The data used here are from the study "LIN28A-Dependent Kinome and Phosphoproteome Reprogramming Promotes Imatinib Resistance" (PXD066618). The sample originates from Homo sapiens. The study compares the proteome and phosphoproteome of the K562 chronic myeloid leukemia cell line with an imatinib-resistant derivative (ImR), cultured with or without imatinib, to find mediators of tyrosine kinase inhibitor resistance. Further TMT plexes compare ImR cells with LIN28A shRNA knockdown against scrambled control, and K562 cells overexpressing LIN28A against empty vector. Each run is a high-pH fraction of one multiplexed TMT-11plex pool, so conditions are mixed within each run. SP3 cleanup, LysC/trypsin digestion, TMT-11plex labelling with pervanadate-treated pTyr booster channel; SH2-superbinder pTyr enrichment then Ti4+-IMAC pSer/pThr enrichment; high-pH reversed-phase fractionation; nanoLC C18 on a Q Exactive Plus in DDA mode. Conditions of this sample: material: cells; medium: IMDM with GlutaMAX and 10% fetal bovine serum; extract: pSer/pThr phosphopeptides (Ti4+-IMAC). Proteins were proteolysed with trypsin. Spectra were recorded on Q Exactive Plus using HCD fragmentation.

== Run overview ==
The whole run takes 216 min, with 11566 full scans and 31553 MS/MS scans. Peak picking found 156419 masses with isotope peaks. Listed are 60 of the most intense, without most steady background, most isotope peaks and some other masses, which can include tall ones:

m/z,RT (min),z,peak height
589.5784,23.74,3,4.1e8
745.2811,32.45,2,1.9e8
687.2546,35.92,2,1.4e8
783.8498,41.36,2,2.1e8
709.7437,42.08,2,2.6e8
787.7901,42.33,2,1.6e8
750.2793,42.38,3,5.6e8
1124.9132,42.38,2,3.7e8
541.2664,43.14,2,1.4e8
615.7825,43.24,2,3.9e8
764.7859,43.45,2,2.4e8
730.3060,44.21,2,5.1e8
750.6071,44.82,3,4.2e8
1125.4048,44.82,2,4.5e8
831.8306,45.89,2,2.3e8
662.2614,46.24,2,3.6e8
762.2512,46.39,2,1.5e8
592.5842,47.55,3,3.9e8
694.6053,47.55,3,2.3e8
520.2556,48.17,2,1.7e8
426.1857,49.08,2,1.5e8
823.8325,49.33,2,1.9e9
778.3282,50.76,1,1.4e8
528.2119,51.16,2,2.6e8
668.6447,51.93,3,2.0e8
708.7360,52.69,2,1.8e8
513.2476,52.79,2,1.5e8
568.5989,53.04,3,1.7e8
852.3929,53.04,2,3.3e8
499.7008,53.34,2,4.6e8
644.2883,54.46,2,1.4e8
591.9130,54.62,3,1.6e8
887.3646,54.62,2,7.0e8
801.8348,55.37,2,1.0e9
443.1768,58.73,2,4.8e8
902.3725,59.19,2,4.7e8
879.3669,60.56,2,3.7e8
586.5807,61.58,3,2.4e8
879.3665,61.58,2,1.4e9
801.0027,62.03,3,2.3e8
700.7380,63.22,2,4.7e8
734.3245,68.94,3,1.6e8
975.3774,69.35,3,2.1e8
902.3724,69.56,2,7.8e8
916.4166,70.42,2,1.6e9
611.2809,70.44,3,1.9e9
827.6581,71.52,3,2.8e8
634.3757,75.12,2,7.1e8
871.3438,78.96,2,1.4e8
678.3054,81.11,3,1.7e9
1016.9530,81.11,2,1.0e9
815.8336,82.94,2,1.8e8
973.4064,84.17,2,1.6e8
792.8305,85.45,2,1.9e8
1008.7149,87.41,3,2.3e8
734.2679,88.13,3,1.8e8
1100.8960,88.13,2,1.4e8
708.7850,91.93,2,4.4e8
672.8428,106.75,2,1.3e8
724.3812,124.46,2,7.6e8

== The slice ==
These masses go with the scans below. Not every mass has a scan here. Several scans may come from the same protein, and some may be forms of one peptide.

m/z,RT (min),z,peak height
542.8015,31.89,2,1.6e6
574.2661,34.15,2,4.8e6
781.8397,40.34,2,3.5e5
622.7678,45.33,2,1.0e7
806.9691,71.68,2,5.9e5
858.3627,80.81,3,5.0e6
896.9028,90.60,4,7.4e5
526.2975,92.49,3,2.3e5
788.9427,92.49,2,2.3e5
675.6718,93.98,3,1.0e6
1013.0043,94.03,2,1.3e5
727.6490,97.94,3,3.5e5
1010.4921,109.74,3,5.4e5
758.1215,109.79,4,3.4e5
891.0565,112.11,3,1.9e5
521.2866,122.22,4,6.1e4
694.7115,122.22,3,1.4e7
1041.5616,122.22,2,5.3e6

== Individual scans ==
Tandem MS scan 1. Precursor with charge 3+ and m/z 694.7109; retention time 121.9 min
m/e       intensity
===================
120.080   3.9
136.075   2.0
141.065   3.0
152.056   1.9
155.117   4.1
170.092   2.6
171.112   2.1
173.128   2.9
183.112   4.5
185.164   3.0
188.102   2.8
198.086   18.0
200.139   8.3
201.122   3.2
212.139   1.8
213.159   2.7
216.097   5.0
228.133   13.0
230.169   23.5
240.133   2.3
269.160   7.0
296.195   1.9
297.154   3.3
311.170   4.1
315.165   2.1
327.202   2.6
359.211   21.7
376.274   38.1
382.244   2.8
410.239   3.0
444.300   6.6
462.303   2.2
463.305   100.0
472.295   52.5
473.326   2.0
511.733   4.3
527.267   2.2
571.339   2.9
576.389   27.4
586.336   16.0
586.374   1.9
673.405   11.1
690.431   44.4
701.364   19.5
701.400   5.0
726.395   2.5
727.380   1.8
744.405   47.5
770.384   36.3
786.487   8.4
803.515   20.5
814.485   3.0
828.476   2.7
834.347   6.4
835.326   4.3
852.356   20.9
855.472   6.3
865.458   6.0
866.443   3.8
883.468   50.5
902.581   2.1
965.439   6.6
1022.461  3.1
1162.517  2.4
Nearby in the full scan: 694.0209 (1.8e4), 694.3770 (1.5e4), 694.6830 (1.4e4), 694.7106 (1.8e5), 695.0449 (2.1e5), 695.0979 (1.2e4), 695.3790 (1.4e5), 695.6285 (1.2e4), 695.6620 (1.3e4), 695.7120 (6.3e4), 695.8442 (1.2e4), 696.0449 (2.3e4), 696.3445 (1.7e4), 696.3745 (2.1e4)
Peptide: [TMT6plex]-EINDC[Trioxidation]IGGTVLNISK[TMT6plex] - fairly high
Interpreted peaks:
  171.112 internal IG
  173.128 internal TV-CO
  183.112 internal TV-H2O
  185.164 internal VL-CO
  198.086 internal GGT-H2O
  200.139 internal IN-CO
  201.122 internal TV
  213.159 internal VL
  216.097 internal GGT
  228.133 internal IN
  230.169 whole tag
  297.154 internal NIS-H2O
  315.165 internal NIS
  327.202 internal VLN
  359.211 b_1
  376.274 y_1
  444.300 a_2
  463.305 y_2
  472.295 b_2
  576.389 y_3
  586.336 b_3
  673.405 y_4-NH3
  690.431 y_4
  701.364 b_4
  786.487 y_5-NH3
  803.515 y_5
  834.347 b_5-H2O
  835.326 b_5-NH3
  852.356 b_5
  902.581 y_6
  965.439 b_6
  1022.461 b_7
  1162.517 b_9-H2O

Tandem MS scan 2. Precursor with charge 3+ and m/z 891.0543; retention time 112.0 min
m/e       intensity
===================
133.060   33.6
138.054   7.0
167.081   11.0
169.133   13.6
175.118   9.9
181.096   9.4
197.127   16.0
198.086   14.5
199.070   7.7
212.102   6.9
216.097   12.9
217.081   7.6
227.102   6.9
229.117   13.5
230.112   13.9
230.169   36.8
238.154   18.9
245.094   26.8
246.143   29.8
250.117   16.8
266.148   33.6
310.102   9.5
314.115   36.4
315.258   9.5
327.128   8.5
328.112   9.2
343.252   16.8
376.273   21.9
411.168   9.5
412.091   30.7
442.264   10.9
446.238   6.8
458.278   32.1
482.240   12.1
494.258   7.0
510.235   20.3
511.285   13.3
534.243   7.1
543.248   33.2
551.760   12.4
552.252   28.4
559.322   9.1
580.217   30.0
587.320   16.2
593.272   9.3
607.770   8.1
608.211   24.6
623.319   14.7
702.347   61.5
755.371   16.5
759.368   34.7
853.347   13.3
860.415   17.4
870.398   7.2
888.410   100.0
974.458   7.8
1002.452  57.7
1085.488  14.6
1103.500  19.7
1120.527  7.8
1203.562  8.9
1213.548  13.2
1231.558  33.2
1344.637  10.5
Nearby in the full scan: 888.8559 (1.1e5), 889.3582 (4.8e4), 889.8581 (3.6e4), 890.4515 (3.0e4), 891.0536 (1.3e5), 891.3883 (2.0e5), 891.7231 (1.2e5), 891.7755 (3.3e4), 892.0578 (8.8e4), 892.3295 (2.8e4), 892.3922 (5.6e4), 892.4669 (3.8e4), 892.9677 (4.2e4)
Peptide: [TMT6plex]-IDEDGENTQIEDTEPM[Oxidation]S[Phospho]PVLN - high
Interpreted peaks:
  133.060 y_1
  169.133 internal PV-CO
  197.127 internal PV
  198.086 internal NT-H2O
  199.070 internal DT-H2O
  212.102 internal TQ-H2O
  216.097 internal NT
  217.081 internal DT
  227.102 internal EP
  229.117 y_2-NH3
  230.112 internal TQ
  230.169 whole tag
  245.094 internal PM[Oxidation]
  246.143 y_2
  315.258 a_1
  343.252 b_1
  412.091 internal PM[Oxidation]S[Phospho]
  442.264 y_4
  458.278 b_2
  511.285 y_5-H3PO4
  559.322 a_3
  587.320 b_3
  608.211 internal PM[Oxidation]S[Phospho]PV
  702.347 b_4
  755.371 y_7-H3PO4
  759.368 b_5
  853.347 y_7
  860.415 a_6
  870.398 b_6-H2O
  888.410 b_6
  974.458 a_7
  1002.452 b_7
  1085.488 b_8-H2O
  1103.500 b_8
  1203.562 a_9
  1213.548 b_9-H2O
  1231.558 b_9
  1344.637 b_10

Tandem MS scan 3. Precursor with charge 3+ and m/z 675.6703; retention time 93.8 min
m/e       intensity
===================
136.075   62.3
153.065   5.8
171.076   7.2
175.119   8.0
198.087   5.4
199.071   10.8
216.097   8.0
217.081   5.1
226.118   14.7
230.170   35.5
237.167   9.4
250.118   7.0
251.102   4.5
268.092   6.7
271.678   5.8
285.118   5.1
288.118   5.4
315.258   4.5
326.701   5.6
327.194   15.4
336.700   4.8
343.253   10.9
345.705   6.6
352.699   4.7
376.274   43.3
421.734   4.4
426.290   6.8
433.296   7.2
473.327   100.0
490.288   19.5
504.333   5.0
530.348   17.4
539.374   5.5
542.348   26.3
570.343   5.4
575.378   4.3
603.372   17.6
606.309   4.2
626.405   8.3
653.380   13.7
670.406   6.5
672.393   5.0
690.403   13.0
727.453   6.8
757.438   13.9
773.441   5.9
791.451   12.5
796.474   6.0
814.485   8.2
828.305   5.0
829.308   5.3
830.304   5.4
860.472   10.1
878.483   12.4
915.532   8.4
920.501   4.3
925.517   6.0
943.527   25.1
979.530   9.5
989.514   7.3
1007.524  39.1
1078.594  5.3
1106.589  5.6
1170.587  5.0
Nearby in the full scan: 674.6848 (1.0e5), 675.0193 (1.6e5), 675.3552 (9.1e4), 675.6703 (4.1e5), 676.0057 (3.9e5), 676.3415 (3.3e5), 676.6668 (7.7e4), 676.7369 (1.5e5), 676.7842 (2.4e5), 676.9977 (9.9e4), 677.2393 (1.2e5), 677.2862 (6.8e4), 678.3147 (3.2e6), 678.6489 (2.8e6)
Peptide: [TMT6plex]-LM[Oxidation]LSTSEYSQS[Phospho]PK[TMT6plex] - high
Interpreted peaks:
  136.075 immonium Y
  198.087 internal SQ-H2O
  199.071 internal SE-H2O
  216.097 internal SQ
  217.081 internal SE
  230.170 whole tag
  237.167 y_2++
  251.102 internal YS
  271.678 y_3-H3PO4++
  315.258 a_1
  343.253 b_1
  376.274 y_1
  426.290 b_2-CH4SO
  473.327 y_2
  490.288 b_2
  539.374 b_3-CH4SO
  542.348 y_3-H3PO4
  575.378 a_3
  603.372 b_3
  626.405 b_4-CH4SO
  670.406 y_4-H3PO4
  672.393 b_4-H2O
  690.403 b_4
  727.453 b_5-CH4SO
  757.438 y_5-H3PO4
  773.441 b_5-H2O
  791.451 b_5
  814.485 b_6-CH4SO
  860.472 b_6-H2O
  878.483 b_6
  920.501 y_6-H3PO4
  943.527 b_7-CH4SO
  979.530 a_7
  989.514 b_7-H2O
  1007.524 b_7
  1106.589 b_8-CH4SO
  1170.587 b_8

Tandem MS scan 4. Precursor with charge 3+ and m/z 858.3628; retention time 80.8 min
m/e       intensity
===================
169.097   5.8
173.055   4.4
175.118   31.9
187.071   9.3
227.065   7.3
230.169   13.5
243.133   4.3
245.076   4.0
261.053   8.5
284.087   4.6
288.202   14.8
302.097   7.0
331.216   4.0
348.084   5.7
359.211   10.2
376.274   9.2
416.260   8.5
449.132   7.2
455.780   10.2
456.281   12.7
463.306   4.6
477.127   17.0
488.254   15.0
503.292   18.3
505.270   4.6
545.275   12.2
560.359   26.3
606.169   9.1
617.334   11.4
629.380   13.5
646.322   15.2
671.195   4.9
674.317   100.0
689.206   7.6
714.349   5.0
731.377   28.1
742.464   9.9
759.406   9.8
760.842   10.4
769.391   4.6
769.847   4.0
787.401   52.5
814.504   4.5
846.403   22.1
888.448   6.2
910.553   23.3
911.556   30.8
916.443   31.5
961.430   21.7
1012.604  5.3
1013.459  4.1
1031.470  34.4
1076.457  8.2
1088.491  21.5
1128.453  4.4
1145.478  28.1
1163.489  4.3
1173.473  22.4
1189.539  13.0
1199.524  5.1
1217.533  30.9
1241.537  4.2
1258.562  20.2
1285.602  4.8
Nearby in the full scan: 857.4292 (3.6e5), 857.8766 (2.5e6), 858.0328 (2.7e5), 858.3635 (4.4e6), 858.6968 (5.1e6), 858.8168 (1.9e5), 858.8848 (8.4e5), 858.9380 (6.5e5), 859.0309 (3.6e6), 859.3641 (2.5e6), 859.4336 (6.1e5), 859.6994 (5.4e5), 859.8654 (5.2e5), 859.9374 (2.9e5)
Peptide: [TMT6plex]-EEGELEDGEIS[Phospho]DDDNNSQIR - high
Interpreted peaks:
  173.055 internal DG
  175.118 y_1
  187.071 internal EG
  227.065 internal ED-H2O
  230.169 whole tag
  243.133 internal EL
  245.076 internal ED
  284.087 internal EDG-H2O
  288.202 y_2
  302.097 internal EDG
  331.216 a_1
  359.211 b_1
  416.260 y_3
  488.254 b_2
  503.292 y_4
  545.275 b_3
  617.334 y_5
  646.322 a_4
  674.317 b_4
  714.349 y_6-NH3
  731.377 y_6
  759.406 a_5
  769.391 b_5-H2O
  787.401 b_5
  846.403 y_7
  888.448 a_6
  916.443 b_6
  961.430 y_8
  1013.459 b_7-H2O
  1031.470 b_7
  1076.457 y_9
  1088.491 b_8
  1145.478 y_10-H3PO4
  1189.539 a_9
  1199.524 b_9-H2O
  1217.533 b_9
  1258.562 y_11-H3PO4

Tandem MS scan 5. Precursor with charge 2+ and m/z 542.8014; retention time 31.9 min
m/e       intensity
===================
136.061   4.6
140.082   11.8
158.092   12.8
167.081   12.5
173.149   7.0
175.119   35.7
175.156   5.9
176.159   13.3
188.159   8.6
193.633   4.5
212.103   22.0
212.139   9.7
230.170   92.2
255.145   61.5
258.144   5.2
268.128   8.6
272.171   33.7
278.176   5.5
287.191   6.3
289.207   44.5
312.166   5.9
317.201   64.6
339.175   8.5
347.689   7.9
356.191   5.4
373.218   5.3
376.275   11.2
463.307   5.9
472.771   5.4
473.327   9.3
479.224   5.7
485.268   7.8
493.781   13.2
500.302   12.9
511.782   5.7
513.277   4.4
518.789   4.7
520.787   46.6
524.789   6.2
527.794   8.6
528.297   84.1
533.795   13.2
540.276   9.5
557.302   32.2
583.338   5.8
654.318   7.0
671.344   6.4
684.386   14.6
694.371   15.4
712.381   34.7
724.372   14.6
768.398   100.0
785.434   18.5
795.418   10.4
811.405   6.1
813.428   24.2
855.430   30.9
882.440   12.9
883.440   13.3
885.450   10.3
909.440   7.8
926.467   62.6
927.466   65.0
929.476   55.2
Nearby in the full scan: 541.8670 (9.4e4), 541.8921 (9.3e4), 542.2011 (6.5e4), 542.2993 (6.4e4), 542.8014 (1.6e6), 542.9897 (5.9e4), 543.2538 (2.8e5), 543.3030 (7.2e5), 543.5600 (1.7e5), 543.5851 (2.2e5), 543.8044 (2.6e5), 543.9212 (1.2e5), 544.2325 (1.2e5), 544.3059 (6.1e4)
Peptide: [TMT6plex]-SPNPSTPR - high
Interpreted peaks:
  158.092 y_1-NH3
  175.119 y_1
  212.103 internal PN
  230.170 whole tag
  255.145 y_2-NH3
  272.171 y_2
  289.207 a_1
  317.201 b_1
  356.191 y_3-NH3
  373.218 y_3
  500.302 a_3
  528.297 b_3
  533.795 p-H2O++
  540.276 y_5-NH3
  557.302 y_5
  654.318 y_6-NH3
  671.344 y_6
  684.386 a_5
  694.371 b_5-H2O
  712.381 b_5
  768.398 y_7
  785.434 a_6
  795.418 b_6-H2O
  813.428 b_6

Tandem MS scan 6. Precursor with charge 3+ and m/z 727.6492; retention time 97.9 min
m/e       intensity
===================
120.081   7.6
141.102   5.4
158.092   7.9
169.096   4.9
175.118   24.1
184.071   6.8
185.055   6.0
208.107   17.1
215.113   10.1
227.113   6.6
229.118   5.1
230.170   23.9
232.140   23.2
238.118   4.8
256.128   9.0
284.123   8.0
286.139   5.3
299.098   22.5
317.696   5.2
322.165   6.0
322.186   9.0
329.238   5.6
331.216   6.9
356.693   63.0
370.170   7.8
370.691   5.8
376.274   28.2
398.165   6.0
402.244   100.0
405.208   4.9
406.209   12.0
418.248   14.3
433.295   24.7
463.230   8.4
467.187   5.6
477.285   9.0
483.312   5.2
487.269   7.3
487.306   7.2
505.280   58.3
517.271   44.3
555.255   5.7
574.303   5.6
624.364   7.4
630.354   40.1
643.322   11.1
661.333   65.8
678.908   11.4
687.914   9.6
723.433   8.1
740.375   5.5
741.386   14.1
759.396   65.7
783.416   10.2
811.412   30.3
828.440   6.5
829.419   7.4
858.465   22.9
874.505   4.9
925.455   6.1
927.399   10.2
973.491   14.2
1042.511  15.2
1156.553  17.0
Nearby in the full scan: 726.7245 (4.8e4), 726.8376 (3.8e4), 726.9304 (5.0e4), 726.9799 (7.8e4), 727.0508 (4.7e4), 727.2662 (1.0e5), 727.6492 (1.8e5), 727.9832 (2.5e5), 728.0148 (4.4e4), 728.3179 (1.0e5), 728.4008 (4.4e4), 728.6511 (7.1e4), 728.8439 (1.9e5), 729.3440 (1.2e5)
Peptide: [TMT6plex]-TSSSS[Phospho]PANS[Phospho]DVEIDGIGR - medium or [TMT6plex]-TSSS[Phospho]SPANS[Phospho]DVEIDGIGR - very low
Interpreted peaks (top candidate):
  141.102 internal PA-CO
  158.092 y_1-NH3
  169.096 internal PA
  175.118 y_1
  215.113 y_2-NH3
  229.118 internal VE
  230.170 whole tag
  232.140 y_2
  286.139 internal IDG
  331.216 b_1
  402.244 y_4
  418.248 b_2
  477.285 a_3
  487.269 b_3-H2O
  505.280 b_3
  517.271 y_5
  574.303 b_4-H2O
  630.354 y_6
  661.333 b_5-H3PO4
  741.386 y_7-H2O
  759.396 y_7
  829.419 b_7-H3PO4
  858.465 y_8
  927.399 b_7
  973.491 y_9
  1042.511 y_10-H3PO4
  1156.553 y_11-H3PO4

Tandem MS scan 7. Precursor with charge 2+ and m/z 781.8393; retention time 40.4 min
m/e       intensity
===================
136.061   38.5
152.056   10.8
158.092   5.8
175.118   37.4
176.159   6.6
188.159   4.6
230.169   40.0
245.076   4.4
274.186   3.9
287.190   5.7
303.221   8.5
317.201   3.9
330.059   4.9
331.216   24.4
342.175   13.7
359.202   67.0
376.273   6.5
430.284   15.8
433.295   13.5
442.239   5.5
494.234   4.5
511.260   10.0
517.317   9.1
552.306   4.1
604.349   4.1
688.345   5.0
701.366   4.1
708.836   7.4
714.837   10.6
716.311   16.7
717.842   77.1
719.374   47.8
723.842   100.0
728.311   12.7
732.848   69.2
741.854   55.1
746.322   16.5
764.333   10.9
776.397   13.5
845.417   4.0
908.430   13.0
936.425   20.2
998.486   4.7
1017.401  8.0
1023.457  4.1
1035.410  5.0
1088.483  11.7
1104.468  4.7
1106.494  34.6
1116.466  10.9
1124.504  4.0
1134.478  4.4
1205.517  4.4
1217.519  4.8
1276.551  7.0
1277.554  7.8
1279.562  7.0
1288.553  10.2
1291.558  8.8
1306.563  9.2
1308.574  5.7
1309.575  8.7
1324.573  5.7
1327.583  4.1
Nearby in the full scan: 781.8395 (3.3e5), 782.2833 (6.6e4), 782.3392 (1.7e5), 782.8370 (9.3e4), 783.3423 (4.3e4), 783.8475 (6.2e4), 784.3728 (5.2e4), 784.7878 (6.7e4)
Peptide: [TMT6plex]-TVSSDGC[Carbamidomethyl]ST[Phospho]PSR - high
Interpreted peaks:
  158.092 y_1-NH3
  175.118 y_1
  230.169 whole tag
  303.221 a_1
  331.216 b_1
  342.175 y_3-NH3
  359.202 y_3
  430.284 b_2
  442.239 y_4-H3PO4
  517.317 b_3
  604.349 b_4
  701.366 b_5-H2O
  719.374 b_5
  732.848 p-H3PO4++
  746.322 y_7-H3PO4
  776.397 b_6
  908.430 a_7
  936.425 b_7
  1023.457 b_8
  1035.410 y_10-H3PO4
  1106.494 b_9-H3PO4
  1134.478 y_11-H3PO4

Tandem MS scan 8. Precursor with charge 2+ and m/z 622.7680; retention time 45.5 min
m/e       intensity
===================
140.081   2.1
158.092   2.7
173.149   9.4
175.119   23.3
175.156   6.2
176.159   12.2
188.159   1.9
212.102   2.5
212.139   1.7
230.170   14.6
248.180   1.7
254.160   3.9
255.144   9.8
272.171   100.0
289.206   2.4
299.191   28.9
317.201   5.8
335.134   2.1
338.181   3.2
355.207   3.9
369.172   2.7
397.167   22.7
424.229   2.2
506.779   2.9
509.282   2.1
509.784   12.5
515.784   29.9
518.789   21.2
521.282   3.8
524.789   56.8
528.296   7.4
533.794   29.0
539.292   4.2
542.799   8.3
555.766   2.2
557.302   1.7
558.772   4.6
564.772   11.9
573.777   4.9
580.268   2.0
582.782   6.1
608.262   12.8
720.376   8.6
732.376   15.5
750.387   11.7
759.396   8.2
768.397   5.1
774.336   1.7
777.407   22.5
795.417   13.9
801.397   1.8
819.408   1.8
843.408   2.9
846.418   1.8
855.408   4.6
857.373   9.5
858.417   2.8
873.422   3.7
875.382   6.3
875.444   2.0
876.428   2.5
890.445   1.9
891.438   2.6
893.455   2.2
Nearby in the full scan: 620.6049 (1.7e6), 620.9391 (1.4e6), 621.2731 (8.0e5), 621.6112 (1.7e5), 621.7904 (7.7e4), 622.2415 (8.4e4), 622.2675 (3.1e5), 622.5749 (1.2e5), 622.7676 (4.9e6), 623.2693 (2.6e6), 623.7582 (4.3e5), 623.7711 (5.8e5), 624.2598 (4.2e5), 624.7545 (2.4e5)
Peptide: [TMT6plex]-S[Phospho]PNPST[Phospho]PR - fairly high or [TMT6plex]-S[Phospho]PNPS[Phospho]TPR - very low
Interpreted peaks (top candidate):
  158.092 y_1-NH3
  175.119 y_1
  230.170 whole tag
  254.160 y_2-H2O
  255.144 y_2-NH3
  272.171 y_2
  355.207 y_3-H3PO4
  369.172 a_1
  397.167 b_1
  539.292 y_5-H3PO4
  573.777 p-H3PO4++
  580.268 a_3
  608.262 b_3
  750.387 y_7-H3PO4
  774.336 b_5-H2O
  875.382 b_6-H3PO4

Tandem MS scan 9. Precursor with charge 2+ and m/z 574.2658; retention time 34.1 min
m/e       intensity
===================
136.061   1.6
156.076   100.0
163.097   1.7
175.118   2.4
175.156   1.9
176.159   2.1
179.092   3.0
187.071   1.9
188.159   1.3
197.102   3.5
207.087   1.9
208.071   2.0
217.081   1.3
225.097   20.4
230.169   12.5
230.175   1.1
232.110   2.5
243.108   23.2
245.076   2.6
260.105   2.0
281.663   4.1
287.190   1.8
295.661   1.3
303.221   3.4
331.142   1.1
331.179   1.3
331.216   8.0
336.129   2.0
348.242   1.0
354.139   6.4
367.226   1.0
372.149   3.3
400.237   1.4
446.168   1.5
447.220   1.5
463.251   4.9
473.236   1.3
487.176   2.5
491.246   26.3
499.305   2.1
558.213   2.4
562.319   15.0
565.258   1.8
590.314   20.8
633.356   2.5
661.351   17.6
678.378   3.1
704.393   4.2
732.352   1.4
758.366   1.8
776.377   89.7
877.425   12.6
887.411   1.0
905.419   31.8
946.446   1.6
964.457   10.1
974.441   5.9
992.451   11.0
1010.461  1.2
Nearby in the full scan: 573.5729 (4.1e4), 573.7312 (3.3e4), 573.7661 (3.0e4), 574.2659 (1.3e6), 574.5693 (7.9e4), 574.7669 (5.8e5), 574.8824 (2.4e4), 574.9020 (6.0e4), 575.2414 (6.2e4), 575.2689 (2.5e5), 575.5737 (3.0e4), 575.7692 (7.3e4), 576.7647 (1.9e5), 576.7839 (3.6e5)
Peptide: [TMT6plex]-TC[Carbamidomethyl]VADESH - high
Interpreted peaks:
  156.076 y_1
  187.071 internal AD
  217.081 internal ES
  225.097 y_2-H2O
  230.169 whole tag
  232.110 internal C[Carbamidomethyl]V-CO
  243.108 y_2
  245.076 internal DE
  260.105 internal C[Carbamidomethyl]V
  303.221 a_1
  331.142 internal C[Carbamidomethyl]VA
  331.216 b_1
  354.139 y_3-H2O
  372.149 y_3
  446.168 internal C[Carbamidomethyl]VAD
  463.251 a_2
  473.236 b_2-H2O
  487.176 y_4
  491.246 b_2
  558.213 y_5
  562.319 a_3
  565.258 p-H2O++
  590.314 b_3
  633.356 a_4
  661.351 b_4
  758.366 b_5-H2O
  776.377 b_5
  877.425 a_6
  887.411 b_6-H2O
  905.419 b_6
  964.457 a_7
  974.441 b_7-H2O
  992.451 b_7

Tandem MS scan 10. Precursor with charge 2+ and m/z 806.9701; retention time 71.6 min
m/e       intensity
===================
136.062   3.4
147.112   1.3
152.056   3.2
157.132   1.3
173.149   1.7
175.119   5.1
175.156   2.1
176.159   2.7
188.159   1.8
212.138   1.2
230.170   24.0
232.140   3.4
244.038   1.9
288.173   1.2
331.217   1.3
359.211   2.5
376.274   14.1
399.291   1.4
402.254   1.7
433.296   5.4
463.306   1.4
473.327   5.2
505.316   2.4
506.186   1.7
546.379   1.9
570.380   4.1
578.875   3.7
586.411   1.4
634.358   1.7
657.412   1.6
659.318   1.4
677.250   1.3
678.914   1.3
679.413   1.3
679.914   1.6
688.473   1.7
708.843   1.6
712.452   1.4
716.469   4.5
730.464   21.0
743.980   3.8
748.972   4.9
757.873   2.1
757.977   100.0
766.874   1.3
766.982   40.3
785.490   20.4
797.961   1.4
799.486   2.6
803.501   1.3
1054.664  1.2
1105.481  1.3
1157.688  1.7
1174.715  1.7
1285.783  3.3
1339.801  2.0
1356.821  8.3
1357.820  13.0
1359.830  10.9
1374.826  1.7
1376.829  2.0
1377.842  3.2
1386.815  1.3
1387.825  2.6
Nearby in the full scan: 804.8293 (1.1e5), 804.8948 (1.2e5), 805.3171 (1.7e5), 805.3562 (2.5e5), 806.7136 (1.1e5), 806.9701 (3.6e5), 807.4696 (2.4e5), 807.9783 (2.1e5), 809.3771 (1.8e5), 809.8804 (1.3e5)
Peptide: [TMT6plex]-EK[TMT6plex]S[Phospho]PSLGK[TMT6plex] - medium or [TMT6plex]-EK[TMT6plex]SPS[Phospho]LGK[TMT6plex] - very low
Interpreted peaks (top candidate):
  230.170 whole tag
  331.217 a_1
  359.211 b_1
  376.274 y_1
  433.296 y_2
  546.379 y_3
  578.875 y_7-H3PO4++
  688.473 a_2
  712.452 y_5-H2O
  716.469 b_2
  730.464 y_5
  757.977 p-H3PO4++
  785.490 b_3-H3PO4
  797.961 p-H2O++
  799.486 y_6-H3PO4

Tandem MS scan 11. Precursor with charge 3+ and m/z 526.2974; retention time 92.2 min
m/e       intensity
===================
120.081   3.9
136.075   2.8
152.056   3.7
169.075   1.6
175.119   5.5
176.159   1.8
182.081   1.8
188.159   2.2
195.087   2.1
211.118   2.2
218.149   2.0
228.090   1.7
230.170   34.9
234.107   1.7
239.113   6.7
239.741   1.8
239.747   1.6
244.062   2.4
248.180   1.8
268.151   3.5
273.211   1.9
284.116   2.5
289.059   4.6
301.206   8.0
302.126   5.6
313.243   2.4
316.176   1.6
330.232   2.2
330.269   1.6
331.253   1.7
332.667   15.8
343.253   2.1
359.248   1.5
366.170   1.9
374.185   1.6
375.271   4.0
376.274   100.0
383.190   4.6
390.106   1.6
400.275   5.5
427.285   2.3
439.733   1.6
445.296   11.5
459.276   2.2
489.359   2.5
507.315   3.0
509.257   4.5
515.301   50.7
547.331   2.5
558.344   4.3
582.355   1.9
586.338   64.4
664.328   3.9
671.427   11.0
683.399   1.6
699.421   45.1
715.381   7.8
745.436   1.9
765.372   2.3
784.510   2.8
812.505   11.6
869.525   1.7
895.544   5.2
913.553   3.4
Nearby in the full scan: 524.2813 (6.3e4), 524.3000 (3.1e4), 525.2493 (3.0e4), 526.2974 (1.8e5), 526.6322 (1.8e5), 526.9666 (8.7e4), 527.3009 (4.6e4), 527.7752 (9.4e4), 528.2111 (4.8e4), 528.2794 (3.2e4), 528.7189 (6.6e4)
Peptide: [TMT6plex]-AVDALLTHC[Trioxidation]K[TMT6plex] - fairly high
Interpreted peaks:
  211.118 internal TH-CO
  230.170 whole tag
  239.113 internal TH
  273.211 a_1
  289.059 internal HC[Trioxidation]
  301.206 b_1
  332.667 y_3++
  359.248 y_1-NH3
  374.185 y_4-H2O++
  376.274 y_1
  383.190 y_4++
  390.106 internal THC[Trioxidation]
  400.275 b_2
  439.733 y_5++
  509.257 y_2-H2O
  515.301 b_3
  558.344 a_4
  586.338 b_4
  664.328 y_3
  671.427 a_5
  699.421 b_5
  765.372 y_4
  784.510 a_6
  812.505 b_6
  895.544 b_7-H2O
  913.553 b_7

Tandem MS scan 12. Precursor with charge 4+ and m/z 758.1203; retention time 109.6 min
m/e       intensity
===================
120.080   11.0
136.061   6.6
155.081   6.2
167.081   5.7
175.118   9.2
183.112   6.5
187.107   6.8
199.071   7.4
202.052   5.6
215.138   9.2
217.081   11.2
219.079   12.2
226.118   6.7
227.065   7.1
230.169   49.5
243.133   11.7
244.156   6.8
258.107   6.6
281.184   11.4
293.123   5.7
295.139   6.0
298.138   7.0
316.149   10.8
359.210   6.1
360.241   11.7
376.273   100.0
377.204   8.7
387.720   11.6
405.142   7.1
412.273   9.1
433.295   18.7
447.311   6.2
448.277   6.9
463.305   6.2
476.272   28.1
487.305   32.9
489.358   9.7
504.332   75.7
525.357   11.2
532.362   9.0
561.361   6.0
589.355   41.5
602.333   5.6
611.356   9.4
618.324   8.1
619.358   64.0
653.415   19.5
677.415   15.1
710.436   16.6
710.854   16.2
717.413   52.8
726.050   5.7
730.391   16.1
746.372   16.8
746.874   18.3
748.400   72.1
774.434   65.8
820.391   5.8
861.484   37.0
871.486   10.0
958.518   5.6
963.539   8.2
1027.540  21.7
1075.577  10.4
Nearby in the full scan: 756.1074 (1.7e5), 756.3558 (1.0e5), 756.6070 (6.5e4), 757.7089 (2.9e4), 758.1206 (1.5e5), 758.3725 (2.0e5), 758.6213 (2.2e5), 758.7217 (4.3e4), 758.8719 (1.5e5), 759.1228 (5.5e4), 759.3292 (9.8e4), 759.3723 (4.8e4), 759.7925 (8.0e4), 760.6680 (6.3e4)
Peptide: [TMT6plex]-M[Oxidation]VIQGPSS[Phospho]PQGEAM[Oxidation]VTDVLEDQK[TMT6plex] - fairly high
Interpreted peaks:
  155.081 internal GP
  199.071 internal TD-H2O
  215.138 internal LE-CO
  217.081 internal TD
  219.079 internal AM[Oxidation]
  226.118 internal PQ
  230.169 whole tag
  243.133 internal LE
  244.156 y_2-NH3++
  258.107 internal GEA
  298.138 internal VTD-H2O
  316.149 internal VTD
  376.273 y_1
  377.204 b_1
  405.142 internal GEAM[Oxidation]
  412.273 b_2-CH4SO
  448.277 a_2
  476.272 b_2
  487.305 y_2-NH3
  504.332 y_2
  525.357 b_3-CH4SO
  561.361 a_3
  589.355 b_3
  602.333 y_3-NH3
  619.358 y_3
  653.415 b_4-CH4SO
  710.436 b_5-CH4SO
  717.413 b_4
  730.391 y_4-H2O
  748.400 y_4
  774.434 b_5
  861.484 y_5
  871.486 b_6
  958.518 b_7
  1027.540 b_8-H3PO4
  1075.577 y_7

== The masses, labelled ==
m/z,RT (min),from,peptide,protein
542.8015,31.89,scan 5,[TMT6plex]-SPNPSTPR,RSL1D1
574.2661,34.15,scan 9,[TMT6plex]-TC[Carbamidomethyl]VADESH,"ALB of Bos taurus, a contaminant"
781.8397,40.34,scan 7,[TMT6plex]-TVSSDGC[Carbamidomethyl]ST[Phospho]PSR,TP53BP1
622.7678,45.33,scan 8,[TMT6plex]-S[Phospho]PNPST[Phospho]PR (site uncertain),RSL1D1
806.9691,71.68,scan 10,[TMT6plex]-EK[TMT6plex]S[Phospho]PSLGK[TMT6plex] (site uncertain),RSL1D1
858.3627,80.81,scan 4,[TMT6plex]-EEGELEDGEIS[Phospho]DDDNNSQIR,ZFC3H1
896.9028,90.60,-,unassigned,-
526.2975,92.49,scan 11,[TMT6plex]-AVDALLTHC[Trioxidation]K[TMT6plex],RSL1D1
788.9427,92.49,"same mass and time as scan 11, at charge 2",[TMT6plex]-AVDALLTHC[Trioxidation]K[TMT6plex],RSL1D1
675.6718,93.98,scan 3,[TMT6plex]-LM[Oxidation]LSTSEYSQS[Phospho]PK[TMT6plex],TP53BP1
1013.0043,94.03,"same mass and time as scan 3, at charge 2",[TMT6plex]-LM[Oxidation]LSTSEYSQS[Phospho]PK[TMT6plex],TP53BP1
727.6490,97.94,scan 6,[TMT6plex]-TSSSS[Phospho]PANS[Phospho]DVEIDGIGR (site uncertain),ZFC3H1
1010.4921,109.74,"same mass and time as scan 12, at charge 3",[TMT6plex]-M[Oxidation]VIQGPSS[Phospho]PQGEAM[Oxidation]VTDVLEDQK[TMT6plex],TP53BP1
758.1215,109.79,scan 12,[TMT6plex]-M[Oxidation]VIQGPSS[Phospho]PQGEAM[Oxidation]VTDVLEDQK[TMT6plex],TP53BP1
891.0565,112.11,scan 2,[TMT6plex]-IDEDGENTQIEDTEPM[Oxidation]S[Phospho]PVLN,TP53BP1
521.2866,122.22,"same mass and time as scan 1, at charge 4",[TMT6plex]-EINDC[Trioxidation]IGGTVLNISK[TMT6plex],RSL1D1
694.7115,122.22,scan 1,[TMT6plex]-EINDC[Trioxidation]IGGTVLNISK[TMT6plex],RSL1D1
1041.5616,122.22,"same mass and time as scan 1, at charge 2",[TMT6plex]-EINDC[Trioxidation]IGGTVLNISK[TMT6plex],RSL1D1

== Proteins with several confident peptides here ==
- Scans 1, 5, 8, 10 and 11: 4 peptides of Ribosomal L1 domain-containing protein 1 (RSL1D1, O76021). These scans cover residues 39-48, 193-207, 396-403 and 441-448 of its 490 residues.
- Scans 2, 3, 7 and 12: 4 peptides of TP53-binding protein 1 (TP53BP1, Q12888). These scans cover residues 313-324, 515-527, 536-556 and 1107-1129 of its 1972 residues.
- Scans 4 and 6: 2 peptides of Zinc finger C3H1 domain-containing protein (ZFC3H1, O60293). These scans cover residues 18-37 and 801-818 of its 1989 residues.